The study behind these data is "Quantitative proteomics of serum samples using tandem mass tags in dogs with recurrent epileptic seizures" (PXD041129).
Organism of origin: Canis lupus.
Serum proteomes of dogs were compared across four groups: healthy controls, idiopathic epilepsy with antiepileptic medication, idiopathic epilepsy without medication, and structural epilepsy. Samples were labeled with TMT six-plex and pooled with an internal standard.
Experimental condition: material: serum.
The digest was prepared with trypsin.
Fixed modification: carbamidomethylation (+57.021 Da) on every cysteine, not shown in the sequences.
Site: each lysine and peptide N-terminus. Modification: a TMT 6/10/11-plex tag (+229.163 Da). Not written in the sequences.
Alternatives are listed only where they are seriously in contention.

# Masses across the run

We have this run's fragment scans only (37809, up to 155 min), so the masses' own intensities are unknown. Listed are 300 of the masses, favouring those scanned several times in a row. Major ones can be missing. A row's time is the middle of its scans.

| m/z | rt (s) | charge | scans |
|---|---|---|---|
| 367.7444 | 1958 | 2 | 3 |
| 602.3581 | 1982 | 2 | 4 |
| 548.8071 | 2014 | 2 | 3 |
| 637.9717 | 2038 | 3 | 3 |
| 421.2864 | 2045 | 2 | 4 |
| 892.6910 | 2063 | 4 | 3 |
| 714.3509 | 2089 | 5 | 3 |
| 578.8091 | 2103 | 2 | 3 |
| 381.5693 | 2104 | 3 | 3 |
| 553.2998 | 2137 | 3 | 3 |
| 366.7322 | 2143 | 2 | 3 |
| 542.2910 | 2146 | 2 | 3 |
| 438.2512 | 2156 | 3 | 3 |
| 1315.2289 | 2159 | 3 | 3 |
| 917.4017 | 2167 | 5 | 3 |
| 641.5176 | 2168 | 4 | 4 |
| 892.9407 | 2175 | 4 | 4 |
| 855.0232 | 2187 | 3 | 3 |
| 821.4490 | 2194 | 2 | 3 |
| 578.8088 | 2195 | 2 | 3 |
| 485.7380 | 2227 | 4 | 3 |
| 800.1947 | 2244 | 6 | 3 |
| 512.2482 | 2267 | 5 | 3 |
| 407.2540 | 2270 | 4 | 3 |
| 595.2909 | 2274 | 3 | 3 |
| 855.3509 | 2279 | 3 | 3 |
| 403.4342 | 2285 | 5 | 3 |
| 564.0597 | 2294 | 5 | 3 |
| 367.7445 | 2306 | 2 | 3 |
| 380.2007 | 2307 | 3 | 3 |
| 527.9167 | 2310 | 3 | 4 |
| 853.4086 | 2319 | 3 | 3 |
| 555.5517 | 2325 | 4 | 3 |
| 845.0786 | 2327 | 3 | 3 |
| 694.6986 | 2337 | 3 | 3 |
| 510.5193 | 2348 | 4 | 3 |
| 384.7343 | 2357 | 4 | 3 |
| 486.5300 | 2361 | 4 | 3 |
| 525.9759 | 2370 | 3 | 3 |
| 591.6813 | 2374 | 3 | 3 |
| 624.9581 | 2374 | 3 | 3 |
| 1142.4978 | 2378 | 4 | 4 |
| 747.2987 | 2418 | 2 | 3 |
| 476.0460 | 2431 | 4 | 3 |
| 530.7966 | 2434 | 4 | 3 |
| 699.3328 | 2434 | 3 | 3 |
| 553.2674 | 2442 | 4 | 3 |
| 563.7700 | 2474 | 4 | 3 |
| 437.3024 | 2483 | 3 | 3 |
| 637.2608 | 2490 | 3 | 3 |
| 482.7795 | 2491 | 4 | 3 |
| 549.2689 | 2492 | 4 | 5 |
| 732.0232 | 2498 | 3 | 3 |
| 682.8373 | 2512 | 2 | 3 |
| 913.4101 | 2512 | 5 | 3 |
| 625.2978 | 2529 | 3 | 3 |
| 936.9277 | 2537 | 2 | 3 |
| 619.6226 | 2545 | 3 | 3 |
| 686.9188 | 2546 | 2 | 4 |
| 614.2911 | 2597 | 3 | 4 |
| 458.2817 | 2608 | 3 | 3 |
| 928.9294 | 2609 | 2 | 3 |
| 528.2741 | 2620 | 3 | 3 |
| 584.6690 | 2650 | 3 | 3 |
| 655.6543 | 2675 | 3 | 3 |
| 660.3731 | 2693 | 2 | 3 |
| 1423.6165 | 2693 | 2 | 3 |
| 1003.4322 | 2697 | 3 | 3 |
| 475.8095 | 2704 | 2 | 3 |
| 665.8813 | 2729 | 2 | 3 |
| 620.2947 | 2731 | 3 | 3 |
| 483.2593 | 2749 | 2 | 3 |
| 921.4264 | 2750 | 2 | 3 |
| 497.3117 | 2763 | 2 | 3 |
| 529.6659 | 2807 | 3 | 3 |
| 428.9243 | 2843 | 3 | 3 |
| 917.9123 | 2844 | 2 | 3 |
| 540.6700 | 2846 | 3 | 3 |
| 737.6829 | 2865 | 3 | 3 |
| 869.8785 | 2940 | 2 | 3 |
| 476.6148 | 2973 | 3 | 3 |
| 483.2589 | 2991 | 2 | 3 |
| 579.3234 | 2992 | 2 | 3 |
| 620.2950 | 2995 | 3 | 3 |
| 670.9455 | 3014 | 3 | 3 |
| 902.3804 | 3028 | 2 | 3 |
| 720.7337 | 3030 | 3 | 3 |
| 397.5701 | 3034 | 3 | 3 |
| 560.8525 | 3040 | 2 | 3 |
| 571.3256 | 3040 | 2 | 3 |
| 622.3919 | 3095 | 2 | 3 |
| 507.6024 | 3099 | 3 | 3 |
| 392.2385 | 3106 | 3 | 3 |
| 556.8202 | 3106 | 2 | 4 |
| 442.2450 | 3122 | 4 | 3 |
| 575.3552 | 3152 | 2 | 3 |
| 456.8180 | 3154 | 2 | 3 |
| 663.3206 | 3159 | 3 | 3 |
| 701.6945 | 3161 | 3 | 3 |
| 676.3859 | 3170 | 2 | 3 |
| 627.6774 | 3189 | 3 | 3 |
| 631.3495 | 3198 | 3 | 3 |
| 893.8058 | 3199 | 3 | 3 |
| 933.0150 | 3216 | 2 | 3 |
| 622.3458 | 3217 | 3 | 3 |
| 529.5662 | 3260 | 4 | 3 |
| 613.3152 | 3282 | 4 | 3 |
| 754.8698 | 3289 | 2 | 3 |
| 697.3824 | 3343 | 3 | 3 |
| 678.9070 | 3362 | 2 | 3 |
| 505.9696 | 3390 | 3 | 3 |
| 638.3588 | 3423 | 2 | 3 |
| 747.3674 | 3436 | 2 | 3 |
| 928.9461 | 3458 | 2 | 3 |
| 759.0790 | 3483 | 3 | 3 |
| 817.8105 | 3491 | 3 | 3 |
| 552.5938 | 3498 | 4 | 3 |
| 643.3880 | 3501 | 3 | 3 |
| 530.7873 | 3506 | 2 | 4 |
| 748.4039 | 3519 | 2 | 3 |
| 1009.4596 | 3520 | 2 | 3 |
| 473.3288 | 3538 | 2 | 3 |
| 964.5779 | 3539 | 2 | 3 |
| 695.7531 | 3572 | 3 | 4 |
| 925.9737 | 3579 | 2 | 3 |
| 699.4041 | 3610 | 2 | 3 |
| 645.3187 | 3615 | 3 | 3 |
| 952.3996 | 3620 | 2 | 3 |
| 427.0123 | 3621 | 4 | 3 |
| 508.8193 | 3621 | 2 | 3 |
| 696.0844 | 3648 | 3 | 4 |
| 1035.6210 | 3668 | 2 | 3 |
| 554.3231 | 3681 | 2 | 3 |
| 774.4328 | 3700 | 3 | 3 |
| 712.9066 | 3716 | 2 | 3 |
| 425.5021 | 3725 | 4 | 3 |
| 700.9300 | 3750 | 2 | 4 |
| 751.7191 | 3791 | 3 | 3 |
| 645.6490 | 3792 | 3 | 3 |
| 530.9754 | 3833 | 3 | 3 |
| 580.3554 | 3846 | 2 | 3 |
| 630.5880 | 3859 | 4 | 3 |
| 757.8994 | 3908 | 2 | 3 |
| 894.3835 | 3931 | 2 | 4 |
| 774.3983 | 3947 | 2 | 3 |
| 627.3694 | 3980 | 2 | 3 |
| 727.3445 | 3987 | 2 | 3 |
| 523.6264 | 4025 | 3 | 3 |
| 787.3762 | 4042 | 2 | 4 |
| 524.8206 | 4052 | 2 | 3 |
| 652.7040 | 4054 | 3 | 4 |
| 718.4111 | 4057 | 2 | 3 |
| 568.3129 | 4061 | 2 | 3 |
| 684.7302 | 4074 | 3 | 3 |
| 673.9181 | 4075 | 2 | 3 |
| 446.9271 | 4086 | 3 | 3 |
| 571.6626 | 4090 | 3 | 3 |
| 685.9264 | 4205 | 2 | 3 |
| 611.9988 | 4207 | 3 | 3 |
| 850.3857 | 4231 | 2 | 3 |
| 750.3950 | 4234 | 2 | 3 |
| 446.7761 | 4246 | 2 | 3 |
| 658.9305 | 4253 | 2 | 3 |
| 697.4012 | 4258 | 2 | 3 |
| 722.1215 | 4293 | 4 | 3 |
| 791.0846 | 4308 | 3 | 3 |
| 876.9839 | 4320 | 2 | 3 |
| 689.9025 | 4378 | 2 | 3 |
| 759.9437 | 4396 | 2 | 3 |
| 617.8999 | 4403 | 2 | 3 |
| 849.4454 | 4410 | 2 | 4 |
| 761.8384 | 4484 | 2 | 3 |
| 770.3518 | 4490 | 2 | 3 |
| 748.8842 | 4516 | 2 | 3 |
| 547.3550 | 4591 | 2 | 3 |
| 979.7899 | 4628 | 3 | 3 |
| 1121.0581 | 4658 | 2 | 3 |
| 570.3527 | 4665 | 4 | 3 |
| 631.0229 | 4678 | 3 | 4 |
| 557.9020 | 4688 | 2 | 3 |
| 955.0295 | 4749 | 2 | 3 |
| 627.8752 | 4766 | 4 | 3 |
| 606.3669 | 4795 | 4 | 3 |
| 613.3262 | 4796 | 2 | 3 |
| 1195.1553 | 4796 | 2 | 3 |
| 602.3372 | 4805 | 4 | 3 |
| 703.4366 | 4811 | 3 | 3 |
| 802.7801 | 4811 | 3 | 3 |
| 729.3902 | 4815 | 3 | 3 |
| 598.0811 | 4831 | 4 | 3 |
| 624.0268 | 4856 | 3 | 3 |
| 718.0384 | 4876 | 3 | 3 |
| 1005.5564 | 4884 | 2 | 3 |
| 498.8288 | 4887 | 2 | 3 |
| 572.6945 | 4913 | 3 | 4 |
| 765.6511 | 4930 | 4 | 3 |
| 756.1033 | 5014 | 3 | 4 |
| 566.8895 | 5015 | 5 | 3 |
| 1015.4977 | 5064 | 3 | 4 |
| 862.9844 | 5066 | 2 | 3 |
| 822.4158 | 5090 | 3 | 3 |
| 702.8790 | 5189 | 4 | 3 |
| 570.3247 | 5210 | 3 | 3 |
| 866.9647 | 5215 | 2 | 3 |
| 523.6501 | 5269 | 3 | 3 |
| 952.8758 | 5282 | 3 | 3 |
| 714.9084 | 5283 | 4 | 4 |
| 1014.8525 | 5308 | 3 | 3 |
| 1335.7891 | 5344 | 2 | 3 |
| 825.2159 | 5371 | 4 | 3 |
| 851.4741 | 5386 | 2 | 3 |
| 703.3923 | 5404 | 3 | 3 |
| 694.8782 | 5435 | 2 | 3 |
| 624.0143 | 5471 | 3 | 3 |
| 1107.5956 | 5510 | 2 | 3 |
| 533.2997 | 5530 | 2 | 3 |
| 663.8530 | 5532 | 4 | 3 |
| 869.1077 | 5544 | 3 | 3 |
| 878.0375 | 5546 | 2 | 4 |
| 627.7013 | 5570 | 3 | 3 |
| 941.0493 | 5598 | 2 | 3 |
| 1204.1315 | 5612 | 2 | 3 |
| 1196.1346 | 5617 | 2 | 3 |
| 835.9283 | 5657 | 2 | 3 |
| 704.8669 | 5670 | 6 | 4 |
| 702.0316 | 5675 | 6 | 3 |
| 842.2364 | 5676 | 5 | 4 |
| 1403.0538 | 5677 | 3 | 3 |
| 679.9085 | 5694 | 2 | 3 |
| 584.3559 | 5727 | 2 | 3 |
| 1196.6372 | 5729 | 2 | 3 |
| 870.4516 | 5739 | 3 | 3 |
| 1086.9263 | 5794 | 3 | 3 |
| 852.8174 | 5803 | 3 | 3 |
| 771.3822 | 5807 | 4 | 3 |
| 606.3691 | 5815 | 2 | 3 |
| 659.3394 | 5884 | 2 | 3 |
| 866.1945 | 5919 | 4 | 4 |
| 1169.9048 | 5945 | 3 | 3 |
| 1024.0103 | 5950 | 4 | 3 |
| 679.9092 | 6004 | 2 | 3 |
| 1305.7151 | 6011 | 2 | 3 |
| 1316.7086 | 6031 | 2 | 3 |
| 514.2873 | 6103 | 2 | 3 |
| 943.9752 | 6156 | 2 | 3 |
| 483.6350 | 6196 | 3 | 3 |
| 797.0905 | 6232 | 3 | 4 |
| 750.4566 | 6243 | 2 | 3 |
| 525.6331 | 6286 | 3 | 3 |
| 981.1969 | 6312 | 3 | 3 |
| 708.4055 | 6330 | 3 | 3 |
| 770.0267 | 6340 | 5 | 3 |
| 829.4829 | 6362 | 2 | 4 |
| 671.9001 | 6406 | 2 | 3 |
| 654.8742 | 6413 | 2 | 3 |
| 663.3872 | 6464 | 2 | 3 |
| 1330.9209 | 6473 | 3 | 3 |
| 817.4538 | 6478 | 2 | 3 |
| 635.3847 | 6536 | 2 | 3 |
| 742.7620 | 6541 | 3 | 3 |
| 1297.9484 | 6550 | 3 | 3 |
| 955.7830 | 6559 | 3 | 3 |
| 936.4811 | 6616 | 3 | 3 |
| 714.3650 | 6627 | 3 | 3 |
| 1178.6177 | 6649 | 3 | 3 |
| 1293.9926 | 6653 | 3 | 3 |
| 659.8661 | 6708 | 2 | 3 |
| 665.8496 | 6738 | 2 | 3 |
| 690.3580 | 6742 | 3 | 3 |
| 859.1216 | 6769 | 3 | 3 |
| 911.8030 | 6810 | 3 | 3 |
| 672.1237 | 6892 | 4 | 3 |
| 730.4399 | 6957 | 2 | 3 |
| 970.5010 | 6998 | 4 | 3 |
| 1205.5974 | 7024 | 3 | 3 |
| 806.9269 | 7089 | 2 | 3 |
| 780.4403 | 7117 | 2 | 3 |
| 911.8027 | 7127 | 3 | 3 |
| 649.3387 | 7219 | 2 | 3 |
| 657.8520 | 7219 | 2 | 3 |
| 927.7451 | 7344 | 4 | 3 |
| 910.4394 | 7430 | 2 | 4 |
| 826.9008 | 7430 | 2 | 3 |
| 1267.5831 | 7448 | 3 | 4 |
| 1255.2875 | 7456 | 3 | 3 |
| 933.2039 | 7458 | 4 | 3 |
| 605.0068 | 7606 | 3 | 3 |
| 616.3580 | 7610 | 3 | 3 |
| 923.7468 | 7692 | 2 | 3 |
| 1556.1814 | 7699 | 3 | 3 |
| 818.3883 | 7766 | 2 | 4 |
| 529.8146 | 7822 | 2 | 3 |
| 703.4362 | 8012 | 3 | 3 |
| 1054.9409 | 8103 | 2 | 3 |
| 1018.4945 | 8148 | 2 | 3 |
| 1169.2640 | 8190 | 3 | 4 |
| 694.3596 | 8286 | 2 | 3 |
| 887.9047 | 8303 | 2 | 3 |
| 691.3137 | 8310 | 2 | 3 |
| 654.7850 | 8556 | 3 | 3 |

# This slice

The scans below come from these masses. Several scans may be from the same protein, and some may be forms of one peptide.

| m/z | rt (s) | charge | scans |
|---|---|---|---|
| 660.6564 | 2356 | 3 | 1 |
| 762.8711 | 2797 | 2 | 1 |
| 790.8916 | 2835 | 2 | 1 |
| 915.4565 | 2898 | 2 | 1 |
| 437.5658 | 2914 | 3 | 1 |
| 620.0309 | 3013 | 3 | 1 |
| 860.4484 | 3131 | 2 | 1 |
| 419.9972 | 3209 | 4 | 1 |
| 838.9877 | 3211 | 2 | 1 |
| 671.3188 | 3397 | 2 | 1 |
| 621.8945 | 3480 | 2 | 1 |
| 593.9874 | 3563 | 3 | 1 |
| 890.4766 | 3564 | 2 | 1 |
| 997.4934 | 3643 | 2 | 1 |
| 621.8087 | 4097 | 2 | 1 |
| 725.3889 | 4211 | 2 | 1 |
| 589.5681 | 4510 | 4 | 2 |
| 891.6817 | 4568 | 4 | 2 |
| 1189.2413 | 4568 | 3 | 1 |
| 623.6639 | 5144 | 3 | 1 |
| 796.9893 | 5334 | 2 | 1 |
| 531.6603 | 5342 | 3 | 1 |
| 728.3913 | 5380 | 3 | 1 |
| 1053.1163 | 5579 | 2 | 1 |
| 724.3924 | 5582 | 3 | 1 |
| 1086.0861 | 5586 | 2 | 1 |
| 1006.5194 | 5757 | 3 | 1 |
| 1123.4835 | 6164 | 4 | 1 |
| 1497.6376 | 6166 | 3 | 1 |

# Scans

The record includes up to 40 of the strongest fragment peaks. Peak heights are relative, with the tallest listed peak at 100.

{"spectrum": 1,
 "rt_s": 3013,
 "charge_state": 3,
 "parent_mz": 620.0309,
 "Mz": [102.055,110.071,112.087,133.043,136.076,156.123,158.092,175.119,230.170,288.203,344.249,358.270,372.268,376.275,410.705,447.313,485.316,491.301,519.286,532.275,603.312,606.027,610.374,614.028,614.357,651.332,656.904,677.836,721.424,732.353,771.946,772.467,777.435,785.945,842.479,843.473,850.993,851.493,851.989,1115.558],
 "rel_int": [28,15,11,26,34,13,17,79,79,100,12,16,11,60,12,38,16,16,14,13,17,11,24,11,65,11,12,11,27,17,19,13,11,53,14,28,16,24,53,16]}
Candidate: RKPELTEEELR
Confidence in the match: 99%
Protein: Afamin (AFM, A0A8I3NCZ8)
Identified fragments: y1 at 175.119; y2 at 288.203; y9 at 1115.558; b2^2+ at 372.268; b4^2+ at 485.316; b7^2+ at 656.904; b8^2+ at 721.424; b9^2+ at 785.945; b10^2+ at 842.479; y1-NH3 at 158.092; b9-NH3^2+ at 777.435; parent-H2O^3+ at 614.028; parent-NH3^3+ at 614.357; imm. E at 102.055; imm. R-NH3 at 112.087; cleaved tag at 230.170

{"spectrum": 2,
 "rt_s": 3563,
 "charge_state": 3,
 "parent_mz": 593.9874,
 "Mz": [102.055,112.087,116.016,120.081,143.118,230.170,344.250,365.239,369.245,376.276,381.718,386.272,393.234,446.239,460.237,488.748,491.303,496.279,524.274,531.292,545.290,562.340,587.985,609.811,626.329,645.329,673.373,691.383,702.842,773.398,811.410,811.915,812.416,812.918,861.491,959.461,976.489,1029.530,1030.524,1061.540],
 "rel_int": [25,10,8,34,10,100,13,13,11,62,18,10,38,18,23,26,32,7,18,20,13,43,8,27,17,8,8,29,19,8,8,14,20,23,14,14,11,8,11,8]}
Candidate: RPCFEGLEADK
Confidence in the match: 99%
Protein: Afamin (AFM, A0A8I3NCZ8)
Identified fragments: y1 at 376.276; y2 at 491.303; y3 at 562.340; y4 at 691.383; y6 at 861.491; b1 at 386.272; b5^2+ at 460.237; b6 at 976.489; b6^2+ at 488.748; b7^2+ at 545.290; b8^2+ at 609.811; b9^2+ at 645.329; b10^2+ at 702.842; y4-H2O at 673.373; b3-NH3 at 626.329; b4-NH3 at 773.398; b6-NH3 at 959.461; parent-H2O^3+ at 587.985; imm. E at 102.055; imm. R-NH3 at 112.087; imm. F at 120.081; cleaved tag at 230.170

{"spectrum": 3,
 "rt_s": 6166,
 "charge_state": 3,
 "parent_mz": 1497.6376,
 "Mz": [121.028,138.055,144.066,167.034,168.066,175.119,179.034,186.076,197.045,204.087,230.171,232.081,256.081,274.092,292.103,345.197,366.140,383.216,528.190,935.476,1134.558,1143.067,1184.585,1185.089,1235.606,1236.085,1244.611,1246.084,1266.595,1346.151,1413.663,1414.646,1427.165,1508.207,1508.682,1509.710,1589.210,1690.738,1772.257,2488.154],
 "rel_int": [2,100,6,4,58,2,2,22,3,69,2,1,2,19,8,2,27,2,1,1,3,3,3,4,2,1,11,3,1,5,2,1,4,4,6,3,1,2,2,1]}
Candidate: DAN(HexNAc4Hex5NeuAc2)QTIFMAEFLYEHAR as its M+1 isotope
Confidence in the match: 90%
Protein: Afamin (AFM, A0A8I3NCZ8)
Identified fragments: y1 at 175.119; y3 at 383.216; y7 at 935.476; y10 at 1266.595; y11 at 1413.663; b1 at 345.197; y12-NH3 at 1509.710; HexNAc fragment oxonium at 138.055; HexNAc fragment oxonium at 144.066; HexNAc-2H2O oxonium at 168.066; HexNAc-H2O oxonium at 186.076; HexNAc oxonium at 204.087; NeuAc-H2O oxonium at 274.092; NeuAc oxonium at 292.103; HexHexNAc oxonium at 366.140; Hex2HexNAc oxonium at 528.190; Y0^2+ at 1143.067; Y1^2+ at 1244.611; Y2^2+ at 1346.151; Y3^2+ at 1427.165; Y4^2+ at 1508.207; Y5^2+ at 1589.210; cleaved tag at 230.171

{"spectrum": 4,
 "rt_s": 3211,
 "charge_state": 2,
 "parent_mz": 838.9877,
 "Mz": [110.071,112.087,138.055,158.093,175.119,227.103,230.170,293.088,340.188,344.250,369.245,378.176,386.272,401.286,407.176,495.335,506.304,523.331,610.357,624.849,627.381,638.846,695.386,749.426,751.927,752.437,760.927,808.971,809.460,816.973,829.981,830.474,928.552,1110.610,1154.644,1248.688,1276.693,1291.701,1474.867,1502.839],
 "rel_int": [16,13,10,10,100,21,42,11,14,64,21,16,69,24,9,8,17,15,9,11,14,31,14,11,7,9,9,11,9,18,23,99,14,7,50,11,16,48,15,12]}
Candidate: RHPELSTPELLR
Confidence in the match: 99%
Protein: Afamin (AFM, A0A8I3NCZ8)
Identified fragments: y1 at 175.119; y3 at 401.286; y5 at 627.381; y8 at 928.552; y10 at 1154.644; y11 at 1291.701; b1 at 386.272; b2 at 523.331; b4 at 749.426; b9 at 1276.693; b9^2+ at 638.846; b10^2+ at 695.386; b11 at 1502.839; b11^2+ at 751.927; y1-NH3 at 158.093; y5-NH3 at 610.357; b2-NH3 at 506.304; a2 at 495.335; a9 at 1248.688; a11 at 1474.867; parent-H2O^2+ at 829.981; parent-NH3^2+ at 830.474; int. PE at 227.103; int. PEL at 340.188; imm. H at 110.071; imm. R-NH3 at 112.087; cleaved tag at 230.170

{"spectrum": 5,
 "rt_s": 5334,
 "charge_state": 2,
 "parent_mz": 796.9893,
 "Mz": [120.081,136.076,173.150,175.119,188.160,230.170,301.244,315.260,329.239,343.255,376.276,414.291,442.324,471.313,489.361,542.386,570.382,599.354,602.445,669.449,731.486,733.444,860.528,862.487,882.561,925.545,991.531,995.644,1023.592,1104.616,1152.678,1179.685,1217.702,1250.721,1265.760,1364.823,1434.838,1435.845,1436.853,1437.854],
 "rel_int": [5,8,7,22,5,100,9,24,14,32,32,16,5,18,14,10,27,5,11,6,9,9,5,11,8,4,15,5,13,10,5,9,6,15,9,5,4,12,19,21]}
Candidate: IAGVYEELLK
Confidence in the match: 99%
Protein: Afamin (AFM, A0A8I3NCZ8)
Identified fragments: y1 at 376.276; y2 at 489.361; y3 at 602.445; y4 at 731.486; y5 at 860.528; y6 at 1023.592; y8 at 1179.685; y9 at 1250.721; b1 at 343.255; b2 at 414.291; b3 at 471.313; b4 at 570.382; b5 at 733.444; b6 at 862.487; b7 at 991.531; b8 at 1104.616; b9 at 1217.702; a1 at 315.260; a4 at 542.386; imm. Y at 136.076; cleaved tag at 230.170
Probable co-eluting peptide: VLQVVNLPIVDR, charge 2, m/z 797.50; its peaks: y1 at 175.119; b2 at 442.324; y5 at 599.354; b4 at 669.449; b6 at 882.561; y8 at 925.545; b7 at 995.644; y10 at 1152.678; y11 at 1265.760

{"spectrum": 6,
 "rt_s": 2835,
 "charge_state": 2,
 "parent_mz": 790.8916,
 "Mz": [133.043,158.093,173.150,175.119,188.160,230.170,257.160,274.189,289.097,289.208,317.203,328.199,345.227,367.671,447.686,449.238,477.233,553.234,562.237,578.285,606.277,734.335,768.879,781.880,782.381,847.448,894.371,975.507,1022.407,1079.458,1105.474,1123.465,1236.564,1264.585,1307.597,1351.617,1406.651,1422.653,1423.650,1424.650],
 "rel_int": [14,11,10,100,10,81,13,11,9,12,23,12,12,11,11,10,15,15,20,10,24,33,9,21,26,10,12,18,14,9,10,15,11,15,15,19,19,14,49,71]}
Candidate: SCEQCQTLAVR
Confidence in the match: 99%
Protein: Coagulation factor XII (F12, A0A8I3NR05)
Identified fragments: y1 at 175.119; y2 at 274.189; y3 at 345.227; y7 at 847.448; y8 at 975.507; y10 at 1264.585; b1 at 317.203; b2 at 477.233; b3 at 606.277; b4 at 734.335; b5 at 894.371; b7 at 1123.465; b8 at 1236.564; b9 at 1307.597; b10 at 1406.651; y1-NH3 at 158.093; y2-NH3 at 257.160; y3-NH3 at 328.199; b7-H2O at 1105.474; a1 at 289.208; a2 at 449.238; a3 at 578.285; parent-H2O^2+ at 781.880; parent-NH3^2+ at 782.381; int. QC at 289.097; imm. C(cam) at 133.043; cleaved tag at 230.170

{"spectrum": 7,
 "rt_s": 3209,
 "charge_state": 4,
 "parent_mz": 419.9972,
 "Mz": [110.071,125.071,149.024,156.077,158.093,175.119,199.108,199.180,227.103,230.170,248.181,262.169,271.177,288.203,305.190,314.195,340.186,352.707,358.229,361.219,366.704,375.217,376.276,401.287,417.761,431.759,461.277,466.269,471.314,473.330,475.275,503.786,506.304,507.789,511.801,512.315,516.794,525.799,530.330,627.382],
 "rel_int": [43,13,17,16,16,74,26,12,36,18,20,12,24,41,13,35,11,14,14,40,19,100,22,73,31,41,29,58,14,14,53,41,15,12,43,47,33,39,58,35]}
The same neutral mass as scan 4, at another charge and at about the same time. Shared peaks include that scan's y1, y3 and y5.
Candidate: RHPELSTPELLR
Confidence in the match: 99%
Protein: Afamin (AFM, A0A8I3NCZ8)
Identified fragments: y1 at 175.119; y2 at 288.203; y3 at 401.287; y4 at 530.330; y5 at 627.382; y5^2+ at 314.195; b2^2+ at 262.169; b4^2+ at 375.217; b5^2+ at 431.759; b6^2+ at 475.275; b7^2+ at 525.799; y1-NH3 at 158.093; y2-NH3 at 271.177; y4-H2O at 512.315; y5-H2O^2+ at 305.190; b2-NH3 at 506.304; b4-NH3^2+ at 366.704; b6-H2O^2+ at 466.269; b7-H2O^2+ at 516.794; int. TP at 199.108; int. PE at 227.103; int. PEL at 340.186; imm. H at 110.071; cleaved tag at 230.170

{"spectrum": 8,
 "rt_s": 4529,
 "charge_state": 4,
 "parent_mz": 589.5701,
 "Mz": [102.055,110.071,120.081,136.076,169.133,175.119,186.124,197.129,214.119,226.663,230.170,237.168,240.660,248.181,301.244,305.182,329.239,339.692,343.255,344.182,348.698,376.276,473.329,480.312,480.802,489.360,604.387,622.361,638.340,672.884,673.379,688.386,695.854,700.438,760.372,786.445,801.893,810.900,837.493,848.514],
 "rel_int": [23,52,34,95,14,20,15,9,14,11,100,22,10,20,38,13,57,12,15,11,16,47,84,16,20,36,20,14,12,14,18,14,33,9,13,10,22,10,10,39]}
Candidate: LHESFSPVTYQHDLALLR
Confidence in the match: 90%
Protein: Coagulation factor XII (F12, A0A8I3NR05)
Identified fragments: y1 at 175.119; y6 at 700.438; y7 at 837.493; b1 at 343.255; b2 at 480.312; b2^2+ at 240.660; b3^2+ at 305.182; b4^2+ at 348.698; b4-H2O^2+ at 339.692; imm. E at 102.055; imm. H at 110.071; imm. F at 120.081; imm. Y at 136.076; cleaved tag at 230.170

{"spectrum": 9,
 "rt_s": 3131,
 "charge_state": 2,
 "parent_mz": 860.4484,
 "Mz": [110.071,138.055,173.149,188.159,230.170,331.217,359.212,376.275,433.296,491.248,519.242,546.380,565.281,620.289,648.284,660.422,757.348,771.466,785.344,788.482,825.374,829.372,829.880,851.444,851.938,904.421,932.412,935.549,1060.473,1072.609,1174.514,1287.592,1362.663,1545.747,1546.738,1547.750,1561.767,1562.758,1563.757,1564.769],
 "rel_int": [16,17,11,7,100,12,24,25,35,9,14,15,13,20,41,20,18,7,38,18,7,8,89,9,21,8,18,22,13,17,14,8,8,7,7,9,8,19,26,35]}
Candidate: ECEHFQNLGK
Confidence in the match: 99%
Protein: Afamin (AFM, A0A8I3NCZ8)
Identified fragments: y1 at 376.275; y2 at 433.296; y3 at 546.380; y4 at 660.422; y5 at 788.482; y6 at 935.549; y7 at 1072.609; b1 at 359.212; b2 at 519.242; b3 at 648.284; b4 at 785.344; b5 at 932.412; b6 at 1060.473; b7 at 1174.514; b8 at 1287.592; a1 at 331.217; a2 at 491.248; a3 at 620.289; a4 at 757.348; a5 at 904.421; parent-H2O^2+ at 851.444; parent-NH3^2+ at 851.938; imm. H at 110.071; cleaved tag at 230.170

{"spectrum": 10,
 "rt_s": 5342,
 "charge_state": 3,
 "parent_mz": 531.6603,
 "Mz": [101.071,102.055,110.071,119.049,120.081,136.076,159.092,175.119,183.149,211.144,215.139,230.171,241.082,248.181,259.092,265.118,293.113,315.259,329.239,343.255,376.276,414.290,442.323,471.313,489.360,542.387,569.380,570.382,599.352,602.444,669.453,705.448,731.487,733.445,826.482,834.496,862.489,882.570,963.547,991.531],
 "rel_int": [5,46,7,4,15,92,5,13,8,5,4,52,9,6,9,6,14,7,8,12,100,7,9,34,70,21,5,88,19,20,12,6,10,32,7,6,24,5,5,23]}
The same neutral mass as scan 5, in a different charge state and at about the same time. Recurring here: scan 5's b4, b5, b6, b7, y1, y2, y3 and y4.
Candidate: IAGVYEELLK
Confidence in the match: 99%
Protein: Afamin (AFM, A0A8I3NCZ8)
Identified fragments: y1 at 376.276; y2 at 489.360; y3 at 602.444; y4 at 731.487; b1 at 343.255; b2 at 414.290; b3 at 471.313; b4 at 570.382; b5 at 733.445; b6 at 862.489; b7 at 991.531; a1 at 315.259; a4 at 542.387; a5 at 705.448; a6 at 834.496; int. EE-H2O at 241.082; int. EE at 259.092; int. YE-CO at 265.118; int. YE at 293.113; imm. E at 102.055; imm. Y at 136.076; cleaved tag at 230.171

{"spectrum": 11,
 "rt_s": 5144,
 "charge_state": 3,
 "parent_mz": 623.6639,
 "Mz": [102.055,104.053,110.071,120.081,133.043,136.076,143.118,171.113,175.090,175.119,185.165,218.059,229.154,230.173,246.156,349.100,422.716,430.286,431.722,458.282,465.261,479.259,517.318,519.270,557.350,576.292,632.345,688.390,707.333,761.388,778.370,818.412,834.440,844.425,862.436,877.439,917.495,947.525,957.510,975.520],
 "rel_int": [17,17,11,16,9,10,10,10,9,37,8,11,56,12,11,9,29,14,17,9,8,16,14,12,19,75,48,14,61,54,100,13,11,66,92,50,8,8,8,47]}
Candidate: not identified

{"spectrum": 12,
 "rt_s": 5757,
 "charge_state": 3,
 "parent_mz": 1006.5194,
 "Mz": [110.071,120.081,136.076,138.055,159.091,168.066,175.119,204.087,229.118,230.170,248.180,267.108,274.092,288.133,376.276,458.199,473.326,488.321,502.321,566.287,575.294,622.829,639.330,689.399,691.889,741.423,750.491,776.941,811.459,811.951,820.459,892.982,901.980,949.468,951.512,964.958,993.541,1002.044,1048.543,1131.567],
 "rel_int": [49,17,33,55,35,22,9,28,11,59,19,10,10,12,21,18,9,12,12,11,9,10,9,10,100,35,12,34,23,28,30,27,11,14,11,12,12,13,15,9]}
Candidate: YKPGVYTDVASYVTWIQEHTNS as its M+1 isotope
Confidence in the match: 85%
Protein: Coagulation factor XII (F12, A0A8I3NR05)
Identified fragments: y4 at 458.199; b2 at 750.491; b5^2+ at 502.321; b8^2+ at 691.889; b9^2+ at 741.423; b10^2+ at 776.941; b11^2+ at 820.459; b14^2+ at 1002.044; b11-H2O^2+ at 811.459; b11-NH3^2+ at 811.951; b12-H2O^2+ at 892.982; b14-NH3^2+ at 993.541; int. EH at 267.108; int. TW at 288.133; imm. H at 110.071; imm. Y at 136.076; imm. W at 159.091; cleaved tag at 230.170

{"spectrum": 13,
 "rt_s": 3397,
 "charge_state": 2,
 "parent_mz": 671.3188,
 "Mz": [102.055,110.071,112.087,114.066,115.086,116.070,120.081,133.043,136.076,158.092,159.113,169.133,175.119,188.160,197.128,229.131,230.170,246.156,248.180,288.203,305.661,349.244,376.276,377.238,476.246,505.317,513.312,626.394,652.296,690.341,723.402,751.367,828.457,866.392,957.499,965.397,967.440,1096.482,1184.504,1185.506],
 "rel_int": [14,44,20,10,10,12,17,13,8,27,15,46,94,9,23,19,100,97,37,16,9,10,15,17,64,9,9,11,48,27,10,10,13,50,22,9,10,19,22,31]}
Candidate: FCDVDTEAR
Confidence in the match: 99%
Protein: Coagulation factor XII (F12, A0A8I3NR05)
Identified fragments: y1 at 175.119; y2 at 246.156; y4 at 476.246; y6 at 690.341; y8 at 965.397; b1 at 377.238; b3 at 652.296; b4 at 751.367; b5 at 866.392; b6 at 967.440; b7 at 1096.482; y1-NH3 at 158.092; y2-NH3 at 229.131; a1 at 349.244; imm. E at 102.055; imm. R-NH3 at 112.087; imm. F at 120.081; imm. C(cam) at 133.043; cleaved tag at 230.170

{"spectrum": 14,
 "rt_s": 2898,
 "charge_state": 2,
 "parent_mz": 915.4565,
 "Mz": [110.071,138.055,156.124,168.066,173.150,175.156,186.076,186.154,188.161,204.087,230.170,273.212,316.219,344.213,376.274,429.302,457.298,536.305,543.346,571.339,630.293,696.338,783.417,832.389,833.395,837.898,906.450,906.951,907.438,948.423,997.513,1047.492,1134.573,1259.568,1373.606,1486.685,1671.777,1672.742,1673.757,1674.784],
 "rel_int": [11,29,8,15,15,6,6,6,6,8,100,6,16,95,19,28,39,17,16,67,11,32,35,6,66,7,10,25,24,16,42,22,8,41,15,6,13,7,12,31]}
Candidate: NINPDVDHCCK
Confidence in the match: 99%
Protein: Afamin (AFM, A0A8I3NCZ8)
Identified fragments: y1 at 376.274; y2 at 536.305; y3 at 696.338; y4 at 833.395; y5 at 948.423; y6 at 1047.492; y8 at 1259.568; y8^2+ at 630.293; y9 at 1373.606; y10 at 1486.685; b1 at 344.213; b2 at 457.298; b3 at 571.339; b5 at 783.417; b7 at 997.513; b8 at 1134.573; a1 at 316.219; a2 at 429.302; a3 at 543.346; parent-H2O^2+ at 906.450; parent-NH3^2+ at 906.951; imm. H at 110.071; cleaved tag at 230.170

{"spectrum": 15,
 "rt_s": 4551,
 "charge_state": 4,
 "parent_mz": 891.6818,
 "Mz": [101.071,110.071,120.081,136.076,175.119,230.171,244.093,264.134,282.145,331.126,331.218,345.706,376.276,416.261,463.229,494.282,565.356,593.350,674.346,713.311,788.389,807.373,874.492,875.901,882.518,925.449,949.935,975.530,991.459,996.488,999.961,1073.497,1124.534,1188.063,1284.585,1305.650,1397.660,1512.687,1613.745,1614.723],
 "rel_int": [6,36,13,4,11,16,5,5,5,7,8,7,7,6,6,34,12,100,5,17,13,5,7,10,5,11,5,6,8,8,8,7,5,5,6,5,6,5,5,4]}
Candidate: TYVPPSTSQDLFTFHTDLCQAHNEELQR
Confidence in the match: 99%
Protein: Afamin (AFM, A0A8I3NCZ8)
Identified fragments: y1 at 175.119; y3 at 416.261; y5 at 674.346; y6 at 788.389; y7 at 925.449; y7^2+ at 463.229; y8 at 996.488; y9 at 1124.534; y10 at 1284.585; y11 at 1397.660; y12 at 1512.687; y13 at 1613.745; y13^2+ at 807.373; y14^2+ at 875.901; y16^2+ at 999.961; y17^2+ at 1073.497; b1 at 331.218; b2 at 494.282; b3 at 593.350; b6 at 874.492; b7 at 975.530; b10 at 1305.650; a3 at 565.356; int. QD at 244.093; int. PPS-H2O at 264.134; int. PPS at 282.145; int. SQD at 331.126; imm. Q at 101.071; imm. H at 110.071; imm. F at 120.081; imm. Y at 136.076; cleaved tag at 230.171

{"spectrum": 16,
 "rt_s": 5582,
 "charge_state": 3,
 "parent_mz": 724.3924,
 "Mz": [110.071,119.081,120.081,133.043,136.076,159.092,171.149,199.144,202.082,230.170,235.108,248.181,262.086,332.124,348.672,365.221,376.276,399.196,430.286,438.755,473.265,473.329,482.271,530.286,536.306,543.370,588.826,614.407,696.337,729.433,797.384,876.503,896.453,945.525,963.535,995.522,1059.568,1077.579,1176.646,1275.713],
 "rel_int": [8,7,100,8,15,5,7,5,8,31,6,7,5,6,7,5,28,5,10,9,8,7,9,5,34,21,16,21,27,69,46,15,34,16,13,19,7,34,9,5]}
Candidate: SLLADFSNVVVTCCK
Confidence in the match: 99%
Protein: Afamin (AFM, A0A8I3NCZ8)
Identified fragments: y1 at 376.276; y2 at 536.306; y3 at 696.337; y3^2+ at 348.672; y4 at 797.384; y4^2+ at 399.196; y5 at 896.453; y6 at 995.522; b2 at 430.286; b3 at 543.370; b4 at 614.407; b5 at 729.433; b6 at 876.503; b7 at 963.535; b8 at 1077.579; b9 at 1176.646; b10 at 1275.713; b7-H2O at 945.525; b8-H2O at 1059.568; int. VV-CO at 171.149; int. VV at 199.144; int. SN at 202.082; int. FS at 235.108; int. TC at 262.086; imm. F at 120.081; imm. C(cam) at 133.043; cleaved tag at 230.170

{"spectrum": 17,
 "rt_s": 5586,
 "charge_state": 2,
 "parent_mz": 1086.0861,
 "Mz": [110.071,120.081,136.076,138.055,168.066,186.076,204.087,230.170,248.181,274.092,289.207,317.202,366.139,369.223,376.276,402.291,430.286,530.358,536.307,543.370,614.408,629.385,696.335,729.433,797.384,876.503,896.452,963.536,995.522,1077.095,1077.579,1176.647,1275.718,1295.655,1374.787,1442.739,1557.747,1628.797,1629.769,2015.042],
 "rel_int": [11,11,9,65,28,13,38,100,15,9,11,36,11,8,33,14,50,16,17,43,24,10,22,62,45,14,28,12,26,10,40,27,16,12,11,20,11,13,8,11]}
Same neutral mass as scan 16, at another charge and at about the same time. The peaks in common include scan 16's b9, b10, y1, y2, y3, y4, y5 and y6.
Candidate: SLLADFSNVVVTCCK
Confidence in the match: 99%
Protein: Afamin (AFM, A0A8I3NCZ8)
Identified fragments: y1 at 376.276; y2 at 536.307; y3 at 696.335; y4 at 797.384; y5 at 896.452; y6 at 995.522; y9 at 1295.655; y10 at 1442.739; y11 at 1557.747; y12 at 1628.797; b1 at 317.202; b2 at 430.286; b3 at 543.370; b4 at 614.408; b5 at 729.433; b6 at 876.503; b7 at 963.536; b8 at 1077.579; b9 at 1176.647; b10 at 1275.718; b11 at 1374.787; a1 at 289.207; a2 at 402.291; imm. F at 120.081; cleaved tag at 230.170

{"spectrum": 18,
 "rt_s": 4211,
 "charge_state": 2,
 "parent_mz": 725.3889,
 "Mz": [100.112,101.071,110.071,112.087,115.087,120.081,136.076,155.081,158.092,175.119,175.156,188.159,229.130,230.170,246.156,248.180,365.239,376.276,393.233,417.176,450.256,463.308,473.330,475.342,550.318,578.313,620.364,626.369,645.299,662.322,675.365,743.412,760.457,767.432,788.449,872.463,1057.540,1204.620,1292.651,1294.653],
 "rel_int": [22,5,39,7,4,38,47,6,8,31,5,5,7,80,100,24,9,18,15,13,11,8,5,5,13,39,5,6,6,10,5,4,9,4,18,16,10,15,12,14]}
Candidate: YGQPLPGFDAR
Confidence in the match: 99%
Protein: Insulin-like growth factor-binding protein 3 (IGFBP3, A0A8C0N3M9)
Identified fragments: y1 at 175.119; y2 at 246.156; y6 at 662.322; y8 at 872.463; y10 at 1057.540; b1 at 393.233; b2 at 450.256; b3 at 578.313; b4 at 675.365; b5 at 788.449; b9 at 1204.620; y1-NH3 at 158.092; y2-NH3 at 229.130; y6-NH3 at 645.299; a1 at 365.239; a3 at 550.318; a5 at 760.457; int. PG at 155.081; int. PGFD at 417.176; imm. Q at 101.071; imm. R-NH3 at 112.087; imm. F at 120.081; imm. Y at 136.076; cleaved tag at 230.170

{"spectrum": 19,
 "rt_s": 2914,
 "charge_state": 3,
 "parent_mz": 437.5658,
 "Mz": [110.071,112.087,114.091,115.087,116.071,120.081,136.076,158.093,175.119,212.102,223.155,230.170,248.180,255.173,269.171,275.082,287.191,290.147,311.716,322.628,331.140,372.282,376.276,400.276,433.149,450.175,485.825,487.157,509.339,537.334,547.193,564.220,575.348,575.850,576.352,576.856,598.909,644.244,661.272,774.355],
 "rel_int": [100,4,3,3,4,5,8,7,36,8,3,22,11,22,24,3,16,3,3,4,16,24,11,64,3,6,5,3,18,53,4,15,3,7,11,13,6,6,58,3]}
Candidate: GIHIPNCDR
Confidence in the match: 99%
Protein: Insulin-like growth factor-binding protein 3 (IGFBP3, A0A8C0N3M9)
Identified fragments: y1 at 175.119; y2 at 290.147; y3 at 450.175; y4 at 564.220; y5 at 661.272; y5^2+ at 331.140; y6 at 774.355; b1 at 287.191; b2 at 400.276; b3 at 537.334; b3^2+ at 269.171; y1-NH3 at 158.093; y3-NH3 at 433.149; y4-NH3 at 547.193; y5-NH3 at 644.244; y5-NH3^2+ at 322.628; a2 at 372.282; a3 at 509.339; int. PN at 212.102; int. NC at 275.082; int. PNCD at 487.157; imm. H at 110.071; imm. R-NH3 at 112.087; cleaved tag at 230.170

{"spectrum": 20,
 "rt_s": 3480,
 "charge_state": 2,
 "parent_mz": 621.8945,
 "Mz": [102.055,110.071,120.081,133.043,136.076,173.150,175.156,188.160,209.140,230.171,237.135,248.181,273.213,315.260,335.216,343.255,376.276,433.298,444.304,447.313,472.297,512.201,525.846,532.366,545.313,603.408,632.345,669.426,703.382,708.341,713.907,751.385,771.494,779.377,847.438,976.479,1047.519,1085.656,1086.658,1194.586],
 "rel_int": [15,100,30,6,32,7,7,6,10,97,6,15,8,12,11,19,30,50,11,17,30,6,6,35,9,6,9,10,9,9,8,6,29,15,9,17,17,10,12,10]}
Candidate: LEPAGVAK
Confidence in the match: 99%
Protein: Coagulation factor XII (F12, A0A8I3NR05)
Identified fragments: y1 at 376.276; y2 at 447.313; y4 at 603.408; y6 at 771.494; b1 at 343.255; b2 at 472.297; a1 at 315.260; a2 at 444.304; imm. E at 102.055; cleaved tag at 230.171

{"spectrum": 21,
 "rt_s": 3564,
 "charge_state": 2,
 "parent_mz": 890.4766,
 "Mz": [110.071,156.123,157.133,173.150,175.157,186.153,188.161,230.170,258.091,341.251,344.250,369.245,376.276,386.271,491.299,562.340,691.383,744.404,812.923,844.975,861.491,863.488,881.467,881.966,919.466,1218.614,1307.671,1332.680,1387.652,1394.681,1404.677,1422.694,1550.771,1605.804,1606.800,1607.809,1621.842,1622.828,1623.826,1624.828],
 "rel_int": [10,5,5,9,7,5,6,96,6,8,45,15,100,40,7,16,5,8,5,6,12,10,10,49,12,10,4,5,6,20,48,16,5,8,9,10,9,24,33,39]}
The same neutral mass as scan 2, at another charge and at about the same time. The peaks in common include that scan's b1, y1, y2, y3, y4 and y6.
Candidate: RPCFEGLEADK
Confidence in the match: 99%
Protein: Afamin (AFM, A0A8I3NCZ8)
Identified fragments: y1 at 376.276; y2 at 491.299; y3 at 562.340; y4 at 691.383; y6 at 861.491; y10 at 1394.681; b1 at 386.271; b5 at 919.466; b8 at 1218.614; b10 at 1404.677; b10-NH3 at 1387.652; parent-H2O^2+ at 881.467; parent-NH3^2+ at 881.966; int. PC at 258.091; cleaved tag at 230.170

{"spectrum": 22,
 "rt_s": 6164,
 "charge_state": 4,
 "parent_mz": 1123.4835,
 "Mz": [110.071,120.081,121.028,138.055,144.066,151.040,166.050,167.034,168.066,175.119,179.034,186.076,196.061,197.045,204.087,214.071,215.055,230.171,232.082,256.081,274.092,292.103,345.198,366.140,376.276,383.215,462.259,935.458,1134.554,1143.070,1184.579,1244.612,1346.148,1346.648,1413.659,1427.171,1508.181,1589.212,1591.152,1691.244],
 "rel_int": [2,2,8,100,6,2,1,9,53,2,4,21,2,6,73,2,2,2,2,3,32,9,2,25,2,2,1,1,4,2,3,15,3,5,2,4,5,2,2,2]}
Candidate: DAN(HexNAc4Hex5NeuAc2)QTIFMAEFLYEHAR as its M+1 isotope
Confidence in the match: 90%
Protein: Afamin (AFM, A0A8I3NCZ8)
Identified fragments: y1 at 175.119; y3 at 383.215; y11 at 1413.659; b1 at 345.198; HexNAc fragment oxonium at 138.055; HexNAc fragment oxonium at 144.066; HexNAc-2H2O oxonium at 168.066; HexNAc-H2O oxonium at 186.076; HexNAc oxonium at 204.087; NeuAc-H2O oxonium at 274.092; NeuAc oxonium at 292.103; HexHexNAc oxonium at 366.140; Y0^2+ at 1143.070; Y1^2+ at 1244.612; Y2^2+ at 1346.148; Y3^2+ at 1427.171; Y4^2+ at 1508.181; Y5^2+ at 1589.212; imm. H at 110.071; imm. F at 120.081; cleaved tag at 230.171; Y2^2+ iso1 at 1346.648

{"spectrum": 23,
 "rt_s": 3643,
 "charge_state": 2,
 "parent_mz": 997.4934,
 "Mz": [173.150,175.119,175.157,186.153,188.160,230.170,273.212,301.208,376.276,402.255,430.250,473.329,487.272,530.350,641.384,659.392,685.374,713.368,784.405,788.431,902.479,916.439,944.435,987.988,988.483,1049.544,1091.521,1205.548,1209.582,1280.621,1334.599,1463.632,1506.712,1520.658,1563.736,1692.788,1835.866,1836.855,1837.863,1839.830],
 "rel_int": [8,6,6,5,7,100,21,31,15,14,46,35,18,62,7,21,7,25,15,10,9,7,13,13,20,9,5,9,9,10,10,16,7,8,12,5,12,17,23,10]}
Candidate: AEGPEACFNEEGPK as its M+1 isotope
Confidence in the match: 99%
Protein: Afamin (AFM, A0A8I3NCZ8)
Identified fragments: y1 at 376.276; y2 at 473.329; y3 at 530.350; y4 at 659.392; y5 at 788.431; y6 at 902.479; y7 at 1049.544; y8 at 1209.582; y9 at 1280.621; y11 at 1506.712; y12 at 1563.736; y13 at 1692.788; b1 at 301.208; b2 at 430.250; b3 at 487.272; b5 at 713.368; b6 at 784.405; b7 at 944.435; b9 at 1205.548; b10 at 1334.599; b11 at 1463.632; b12 at 1520.658; y4-H2O at 641.384; a1 at 273.212; a2 at 402.255; a5 at 685.374; a7 at 916.439; parent-H2O^2+ at 987.988; parent-NH3^2+ at 988.483; cleaved tag at 230.170

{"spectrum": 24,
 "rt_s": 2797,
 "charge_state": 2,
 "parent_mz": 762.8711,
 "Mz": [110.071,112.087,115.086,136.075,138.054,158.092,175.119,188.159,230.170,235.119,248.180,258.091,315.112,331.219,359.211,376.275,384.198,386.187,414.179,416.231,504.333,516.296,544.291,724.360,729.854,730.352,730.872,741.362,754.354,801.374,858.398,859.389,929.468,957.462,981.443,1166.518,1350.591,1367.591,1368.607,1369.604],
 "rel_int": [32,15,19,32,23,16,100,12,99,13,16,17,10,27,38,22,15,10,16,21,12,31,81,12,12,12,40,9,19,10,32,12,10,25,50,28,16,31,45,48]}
Candidate: EGQPCGVYTER
Confidence in the match: 99%
Protein: Insulin-like growth factor-binding protein 3 (IGFBP3, A0A8C0N3M9)
Identified fragments: y1 at 175.119; y6 at 724.360; y8 at 981.443; y10 at 1166.518; b1 at 359.211; b2 at 416.231; b3 at 544.291; b5 at 801.374; b6 at 858.398; b7 at 957.462; y1-NH3 at 158.092; a1 at 331.219; a3 at 516.296; a7 at 929.468; parent-NH3^2+ at 754.354; int. PC at 258.091; int. PCG at 315.112; int. PCGV at 414.179; imm. R-NH3 at 112.087; imm. Y at 136.075; cleaved tag at 230.170

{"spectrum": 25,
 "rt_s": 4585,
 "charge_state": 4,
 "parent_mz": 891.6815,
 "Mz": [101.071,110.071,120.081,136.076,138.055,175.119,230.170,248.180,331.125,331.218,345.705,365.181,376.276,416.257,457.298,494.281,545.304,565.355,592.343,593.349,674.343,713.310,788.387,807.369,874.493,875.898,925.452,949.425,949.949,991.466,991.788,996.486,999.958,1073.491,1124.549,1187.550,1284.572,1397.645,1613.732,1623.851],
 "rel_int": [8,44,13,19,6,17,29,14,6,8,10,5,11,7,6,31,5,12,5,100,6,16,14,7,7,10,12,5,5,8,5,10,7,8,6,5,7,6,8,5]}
The same precursor as scan 15. Shared peaks include that scan's y9, y10, y11, y13, y13^2+, y14^2+, y16^2+ and y17^2+.
Candidate: TYVPPSTSQDLFTFHTDLCQAHNEELQR
Confidence in the match: 99%
Protein: Afamin (AFM, A0A8I3NCZ8)
Identified fragments: y1 at 175.119; y3 at 416.257; y4 at 545.304; y5 at 674.343; y6 at 788.387; y7 at 925.452; y8 at 996.486; y9 at 1124.549; y10 at 1284.572; y11 at 1397.645; y13 at 1613.732; y13^2+ at 807.369; y14^2+ at 875.898; y15^2+ at 949.425; y16^2+ at 999.958; y17^2+ at 1073.491; y19^2+ at 1187.550; b1 at 331.218; b2 at 494.281; b3 at 593.349; b6 at 874.493; a3 at 565.355; int. SQD at 331.125; imm. Q at 101.071; imm. H at 110.071; imm. F at 120.081; imm. Y at 136.076; cleaved tag at 230.170

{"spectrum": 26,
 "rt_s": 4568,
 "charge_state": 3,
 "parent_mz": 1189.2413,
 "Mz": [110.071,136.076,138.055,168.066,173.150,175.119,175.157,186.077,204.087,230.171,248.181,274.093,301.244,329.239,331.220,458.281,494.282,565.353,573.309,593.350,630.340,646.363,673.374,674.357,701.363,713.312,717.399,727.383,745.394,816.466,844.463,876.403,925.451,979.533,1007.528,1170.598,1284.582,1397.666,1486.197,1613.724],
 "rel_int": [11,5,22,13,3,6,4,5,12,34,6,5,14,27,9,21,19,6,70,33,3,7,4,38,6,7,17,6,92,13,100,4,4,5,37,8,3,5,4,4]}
Candidate: TYVPPSTSQDLFTFHTDLCQAHNEELQR as its M+2 isotope
Confidence in the match: 90%
Protein: Afamin (AFM, A0A8I3NCZ8)
Identified fragments: y1 at 175.119; y5 at 674.357; y7 at 925.451; y10 at 1284.582; y11 at 1397.666; y13 at 1613.724; y25^2+ at 1486.197; b1 at 331.220; b2 at 494.282; b3 at 593.350; a3 at 565.353; imm. H at 110.071; imm. Y at 136.076; cleaved tag at 230.171

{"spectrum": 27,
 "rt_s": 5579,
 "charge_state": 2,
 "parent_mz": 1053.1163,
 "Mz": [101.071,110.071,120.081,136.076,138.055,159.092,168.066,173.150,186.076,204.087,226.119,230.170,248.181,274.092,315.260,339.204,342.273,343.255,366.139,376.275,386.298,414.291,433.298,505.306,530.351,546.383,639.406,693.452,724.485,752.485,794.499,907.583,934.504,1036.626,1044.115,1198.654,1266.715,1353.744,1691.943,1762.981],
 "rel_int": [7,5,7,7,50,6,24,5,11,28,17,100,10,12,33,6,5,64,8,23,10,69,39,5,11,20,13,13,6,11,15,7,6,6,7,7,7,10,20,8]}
Candidate: IAPQLSTEELTFLGK
Confidence in the match: 99%
Protein: Afamin (AFM, A0A8I3NCZ8)
Identified fragments: y1 at 376.275; y2 at 433.298; y3 at 546.383; y4 at 693.452; y5 at 794.499; y6 at 907.583; y7 at 1036.626; y9 at 1266.715; y10 at 1353.744; y13 at 1691.943; y14 at 1762.981; b1 at 343.255; b2 at 414.291; b4 at 639.406; b5 at 752.485; b9 at 1198.654; a1 at 315.260; a2 at 386.298; parent-H2O^2+ at 1044.115; int. PQ at 226.119; int. PQL at 339.204; imm. Q at 101.071; imm. F at 120.081; cleaved tag at 230.170

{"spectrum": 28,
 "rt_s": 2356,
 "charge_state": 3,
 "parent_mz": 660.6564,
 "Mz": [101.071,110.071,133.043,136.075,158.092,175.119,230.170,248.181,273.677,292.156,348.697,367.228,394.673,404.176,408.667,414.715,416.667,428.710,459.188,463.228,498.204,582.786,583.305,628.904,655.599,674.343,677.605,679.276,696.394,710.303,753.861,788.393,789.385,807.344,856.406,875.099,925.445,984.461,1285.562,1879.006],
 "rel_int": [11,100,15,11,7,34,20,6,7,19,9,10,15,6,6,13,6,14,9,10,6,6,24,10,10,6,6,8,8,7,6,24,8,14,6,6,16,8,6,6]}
Relative to scan 25, this peptide measures about 1583.75 Da lighter. Shared peaks include that scan's y1, y5, y6 and y7.
Candidate: HTDLCQAHNEELQR
Confidence in the match: 99%
Protein: Afamin (AFM, A0A8I3NCZ8)
Identified fragments: y1 at 175.119; y5 at 674.343; y6 at 788.393; y7 at 925.445; y7^2+ at 463.228; b1 at 367.228; b3 at 583.305; b3^2+ at 292.156; b4 at 696.394; b4^2+ at 348.697; b5 at 856.406; b5^2+ at 428.710; b6 at 984.461; y1-NH3 at 158.092; imm. Q at 101.071; imm. H at 110.071; imm. C(cam) at 133.043; cleaved tag at 230.170

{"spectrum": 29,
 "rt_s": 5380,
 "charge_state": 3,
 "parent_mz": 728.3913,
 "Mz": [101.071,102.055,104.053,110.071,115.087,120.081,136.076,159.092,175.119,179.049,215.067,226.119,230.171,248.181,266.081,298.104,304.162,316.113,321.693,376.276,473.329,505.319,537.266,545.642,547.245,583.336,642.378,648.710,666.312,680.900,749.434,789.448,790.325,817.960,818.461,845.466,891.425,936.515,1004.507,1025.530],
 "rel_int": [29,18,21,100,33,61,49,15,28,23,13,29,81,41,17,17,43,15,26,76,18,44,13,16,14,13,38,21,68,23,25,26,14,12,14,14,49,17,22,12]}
Candidate: CFEPQLLQFFHEK as its M+2 isotope
Confidence in the match: 98%
Protein: Coagulation factor XII (F12, A0A8I3NR05)
Identified fragments: y1 at 376.276; y2 at 505.319; y3 at 642.378; y3^2+ at 321.693; y4 at 789.448; y5 at 936.515; b2 at 537.266; b3 at 666.312; b5 at 891.425; b6 at 1004.507; int. PQ at 226.119; imm. Q at 101.071; imm. E at 102.055; imm. H at 110.071; imm. F at 120.081; cleaved tag at 230.171

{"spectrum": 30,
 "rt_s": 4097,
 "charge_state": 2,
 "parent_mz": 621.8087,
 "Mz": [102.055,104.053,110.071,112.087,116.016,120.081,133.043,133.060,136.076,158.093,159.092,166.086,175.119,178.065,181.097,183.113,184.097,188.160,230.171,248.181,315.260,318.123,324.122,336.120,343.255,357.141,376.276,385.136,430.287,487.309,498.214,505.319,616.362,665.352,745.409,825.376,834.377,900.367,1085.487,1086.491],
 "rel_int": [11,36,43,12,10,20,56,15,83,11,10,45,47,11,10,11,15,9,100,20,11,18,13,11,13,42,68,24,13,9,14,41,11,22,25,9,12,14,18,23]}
Candidate: LSWEYCR
Confidence in the match: 99%
Protein: Coagulation factor XII (F12, A0A8I3NR05)
Identified fragments: y1 at 175.119; y3 at 498.214; y6 at 900.367; b1 at 343.255; b2 at 430.287; b3 at 616.362; b4 at 745.409; y1-NH3 at 158.093; y2-NH3 at 318.123; a1 at 315.260; imm. E at 102.055; imm. R-NH3 at 112.087; imm. C(cam) at 133.043; imm. Y at 136.076; imm. W at 159.092; cleaved tag at 230.171

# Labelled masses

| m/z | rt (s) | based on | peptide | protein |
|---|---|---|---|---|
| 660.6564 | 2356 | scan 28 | HTDLCQAHNEELQR | AFM |
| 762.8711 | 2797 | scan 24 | EGQPCGVYTER | IGFBP3 |
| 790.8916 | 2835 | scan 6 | SCEQCQTLAVR | F12 |
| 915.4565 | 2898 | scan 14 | NINPDVDHCCK | AFM |
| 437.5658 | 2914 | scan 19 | GIHIPNCDR | IGFBP3 |
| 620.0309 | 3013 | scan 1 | RKPELTEEELR | AFM |
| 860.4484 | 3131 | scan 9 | ECEHFQNLGK | AFM |
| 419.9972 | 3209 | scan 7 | RHPELSTPELLR | AFM |
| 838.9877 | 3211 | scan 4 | RHPELSTPELLR | AFM |
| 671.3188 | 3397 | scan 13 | FCDVDTEAR | F12 |
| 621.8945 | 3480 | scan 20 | LEPAGVAK | F12 |
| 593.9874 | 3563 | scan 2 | RPCFEGLEADK | AFM |
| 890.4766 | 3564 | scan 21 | RPCFEGLEADK | AFM |
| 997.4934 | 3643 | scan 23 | AEGPEACFNEEGPK as its M+1 isotope | AFM |
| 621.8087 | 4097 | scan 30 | LSWEYCR | F12 |
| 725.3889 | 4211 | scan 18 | YGQPLPGFDAR | IGFBP3 |
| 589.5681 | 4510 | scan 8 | LHESFSPVTYQHDLALLR | F12 |
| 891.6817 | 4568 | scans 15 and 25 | TYVPPSTSQDLFTFHTDLCQAHNEELQR | AFM |
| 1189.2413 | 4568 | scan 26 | TYVPPSTSQDLFTFHTDLCQAHNEELQR as its M+2 isotope | AFM |
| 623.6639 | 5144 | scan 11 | not assigned | - |
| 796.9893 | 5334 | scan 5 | IAGVYEELLK | AFM |
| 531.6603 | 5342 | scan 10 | IAGVYEELLK | AFM |
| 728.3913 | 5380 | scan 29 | CFEPQLLQFFHEK as its M+2 isotope | F12 |
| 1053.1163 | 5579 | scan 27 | IAPQLSTEELTFLGK | AFM |
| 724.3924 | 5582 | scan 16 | SLLADFSNVVVTCCK | AFM |
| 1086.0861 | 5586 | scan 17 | SLLADFSNVVVTCCK | AFM |
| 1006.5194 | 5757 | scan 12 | YKPGVYTDVASYVTWIQEHTNS as its M+1 isotope | F12 |
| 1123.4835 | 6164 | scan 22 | DAN(HexNAc4Hex5NeuAc2)QTIFMAEFLYEHAR as its M+1 isotope | AFM |
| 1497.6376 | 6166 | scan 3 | DAN(HexNAc4Hex5NeuAc2)QTIFMAEFLYEHAR as its M+1 isotope | AFM |

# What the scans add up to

- Scans 1, 2, 3, 4, 5, 7, 9, 10, 14, 15, 16, 17, 21, 22, 23, 25, 26, 27 and 28: 12 peptides of Afamin (AFM, A0A8I3NCZ8). These scans cover residues 344-382, 415-424, 438-452, 490-500, 507-545 and 557-596 of its 604 residues.
- Scans 6, 8, 12, 13, 20, 29 and 30: 7 peptides of Coagulation factor XII (F12, A0A8I3NR05). These scans cover residues 135-147, 153-160, 208-216, 285-291, 427-437, 441-458 and 590-611 of its 611 residues.
- Scans 18, 19 and 24: 3 peptides of Insulin-like growth factor-binding protein 3 (IGFBP3, A0A8C0N3M9). These scans cover residues 79-89, 234-242 and 268-278 of its 291 residues.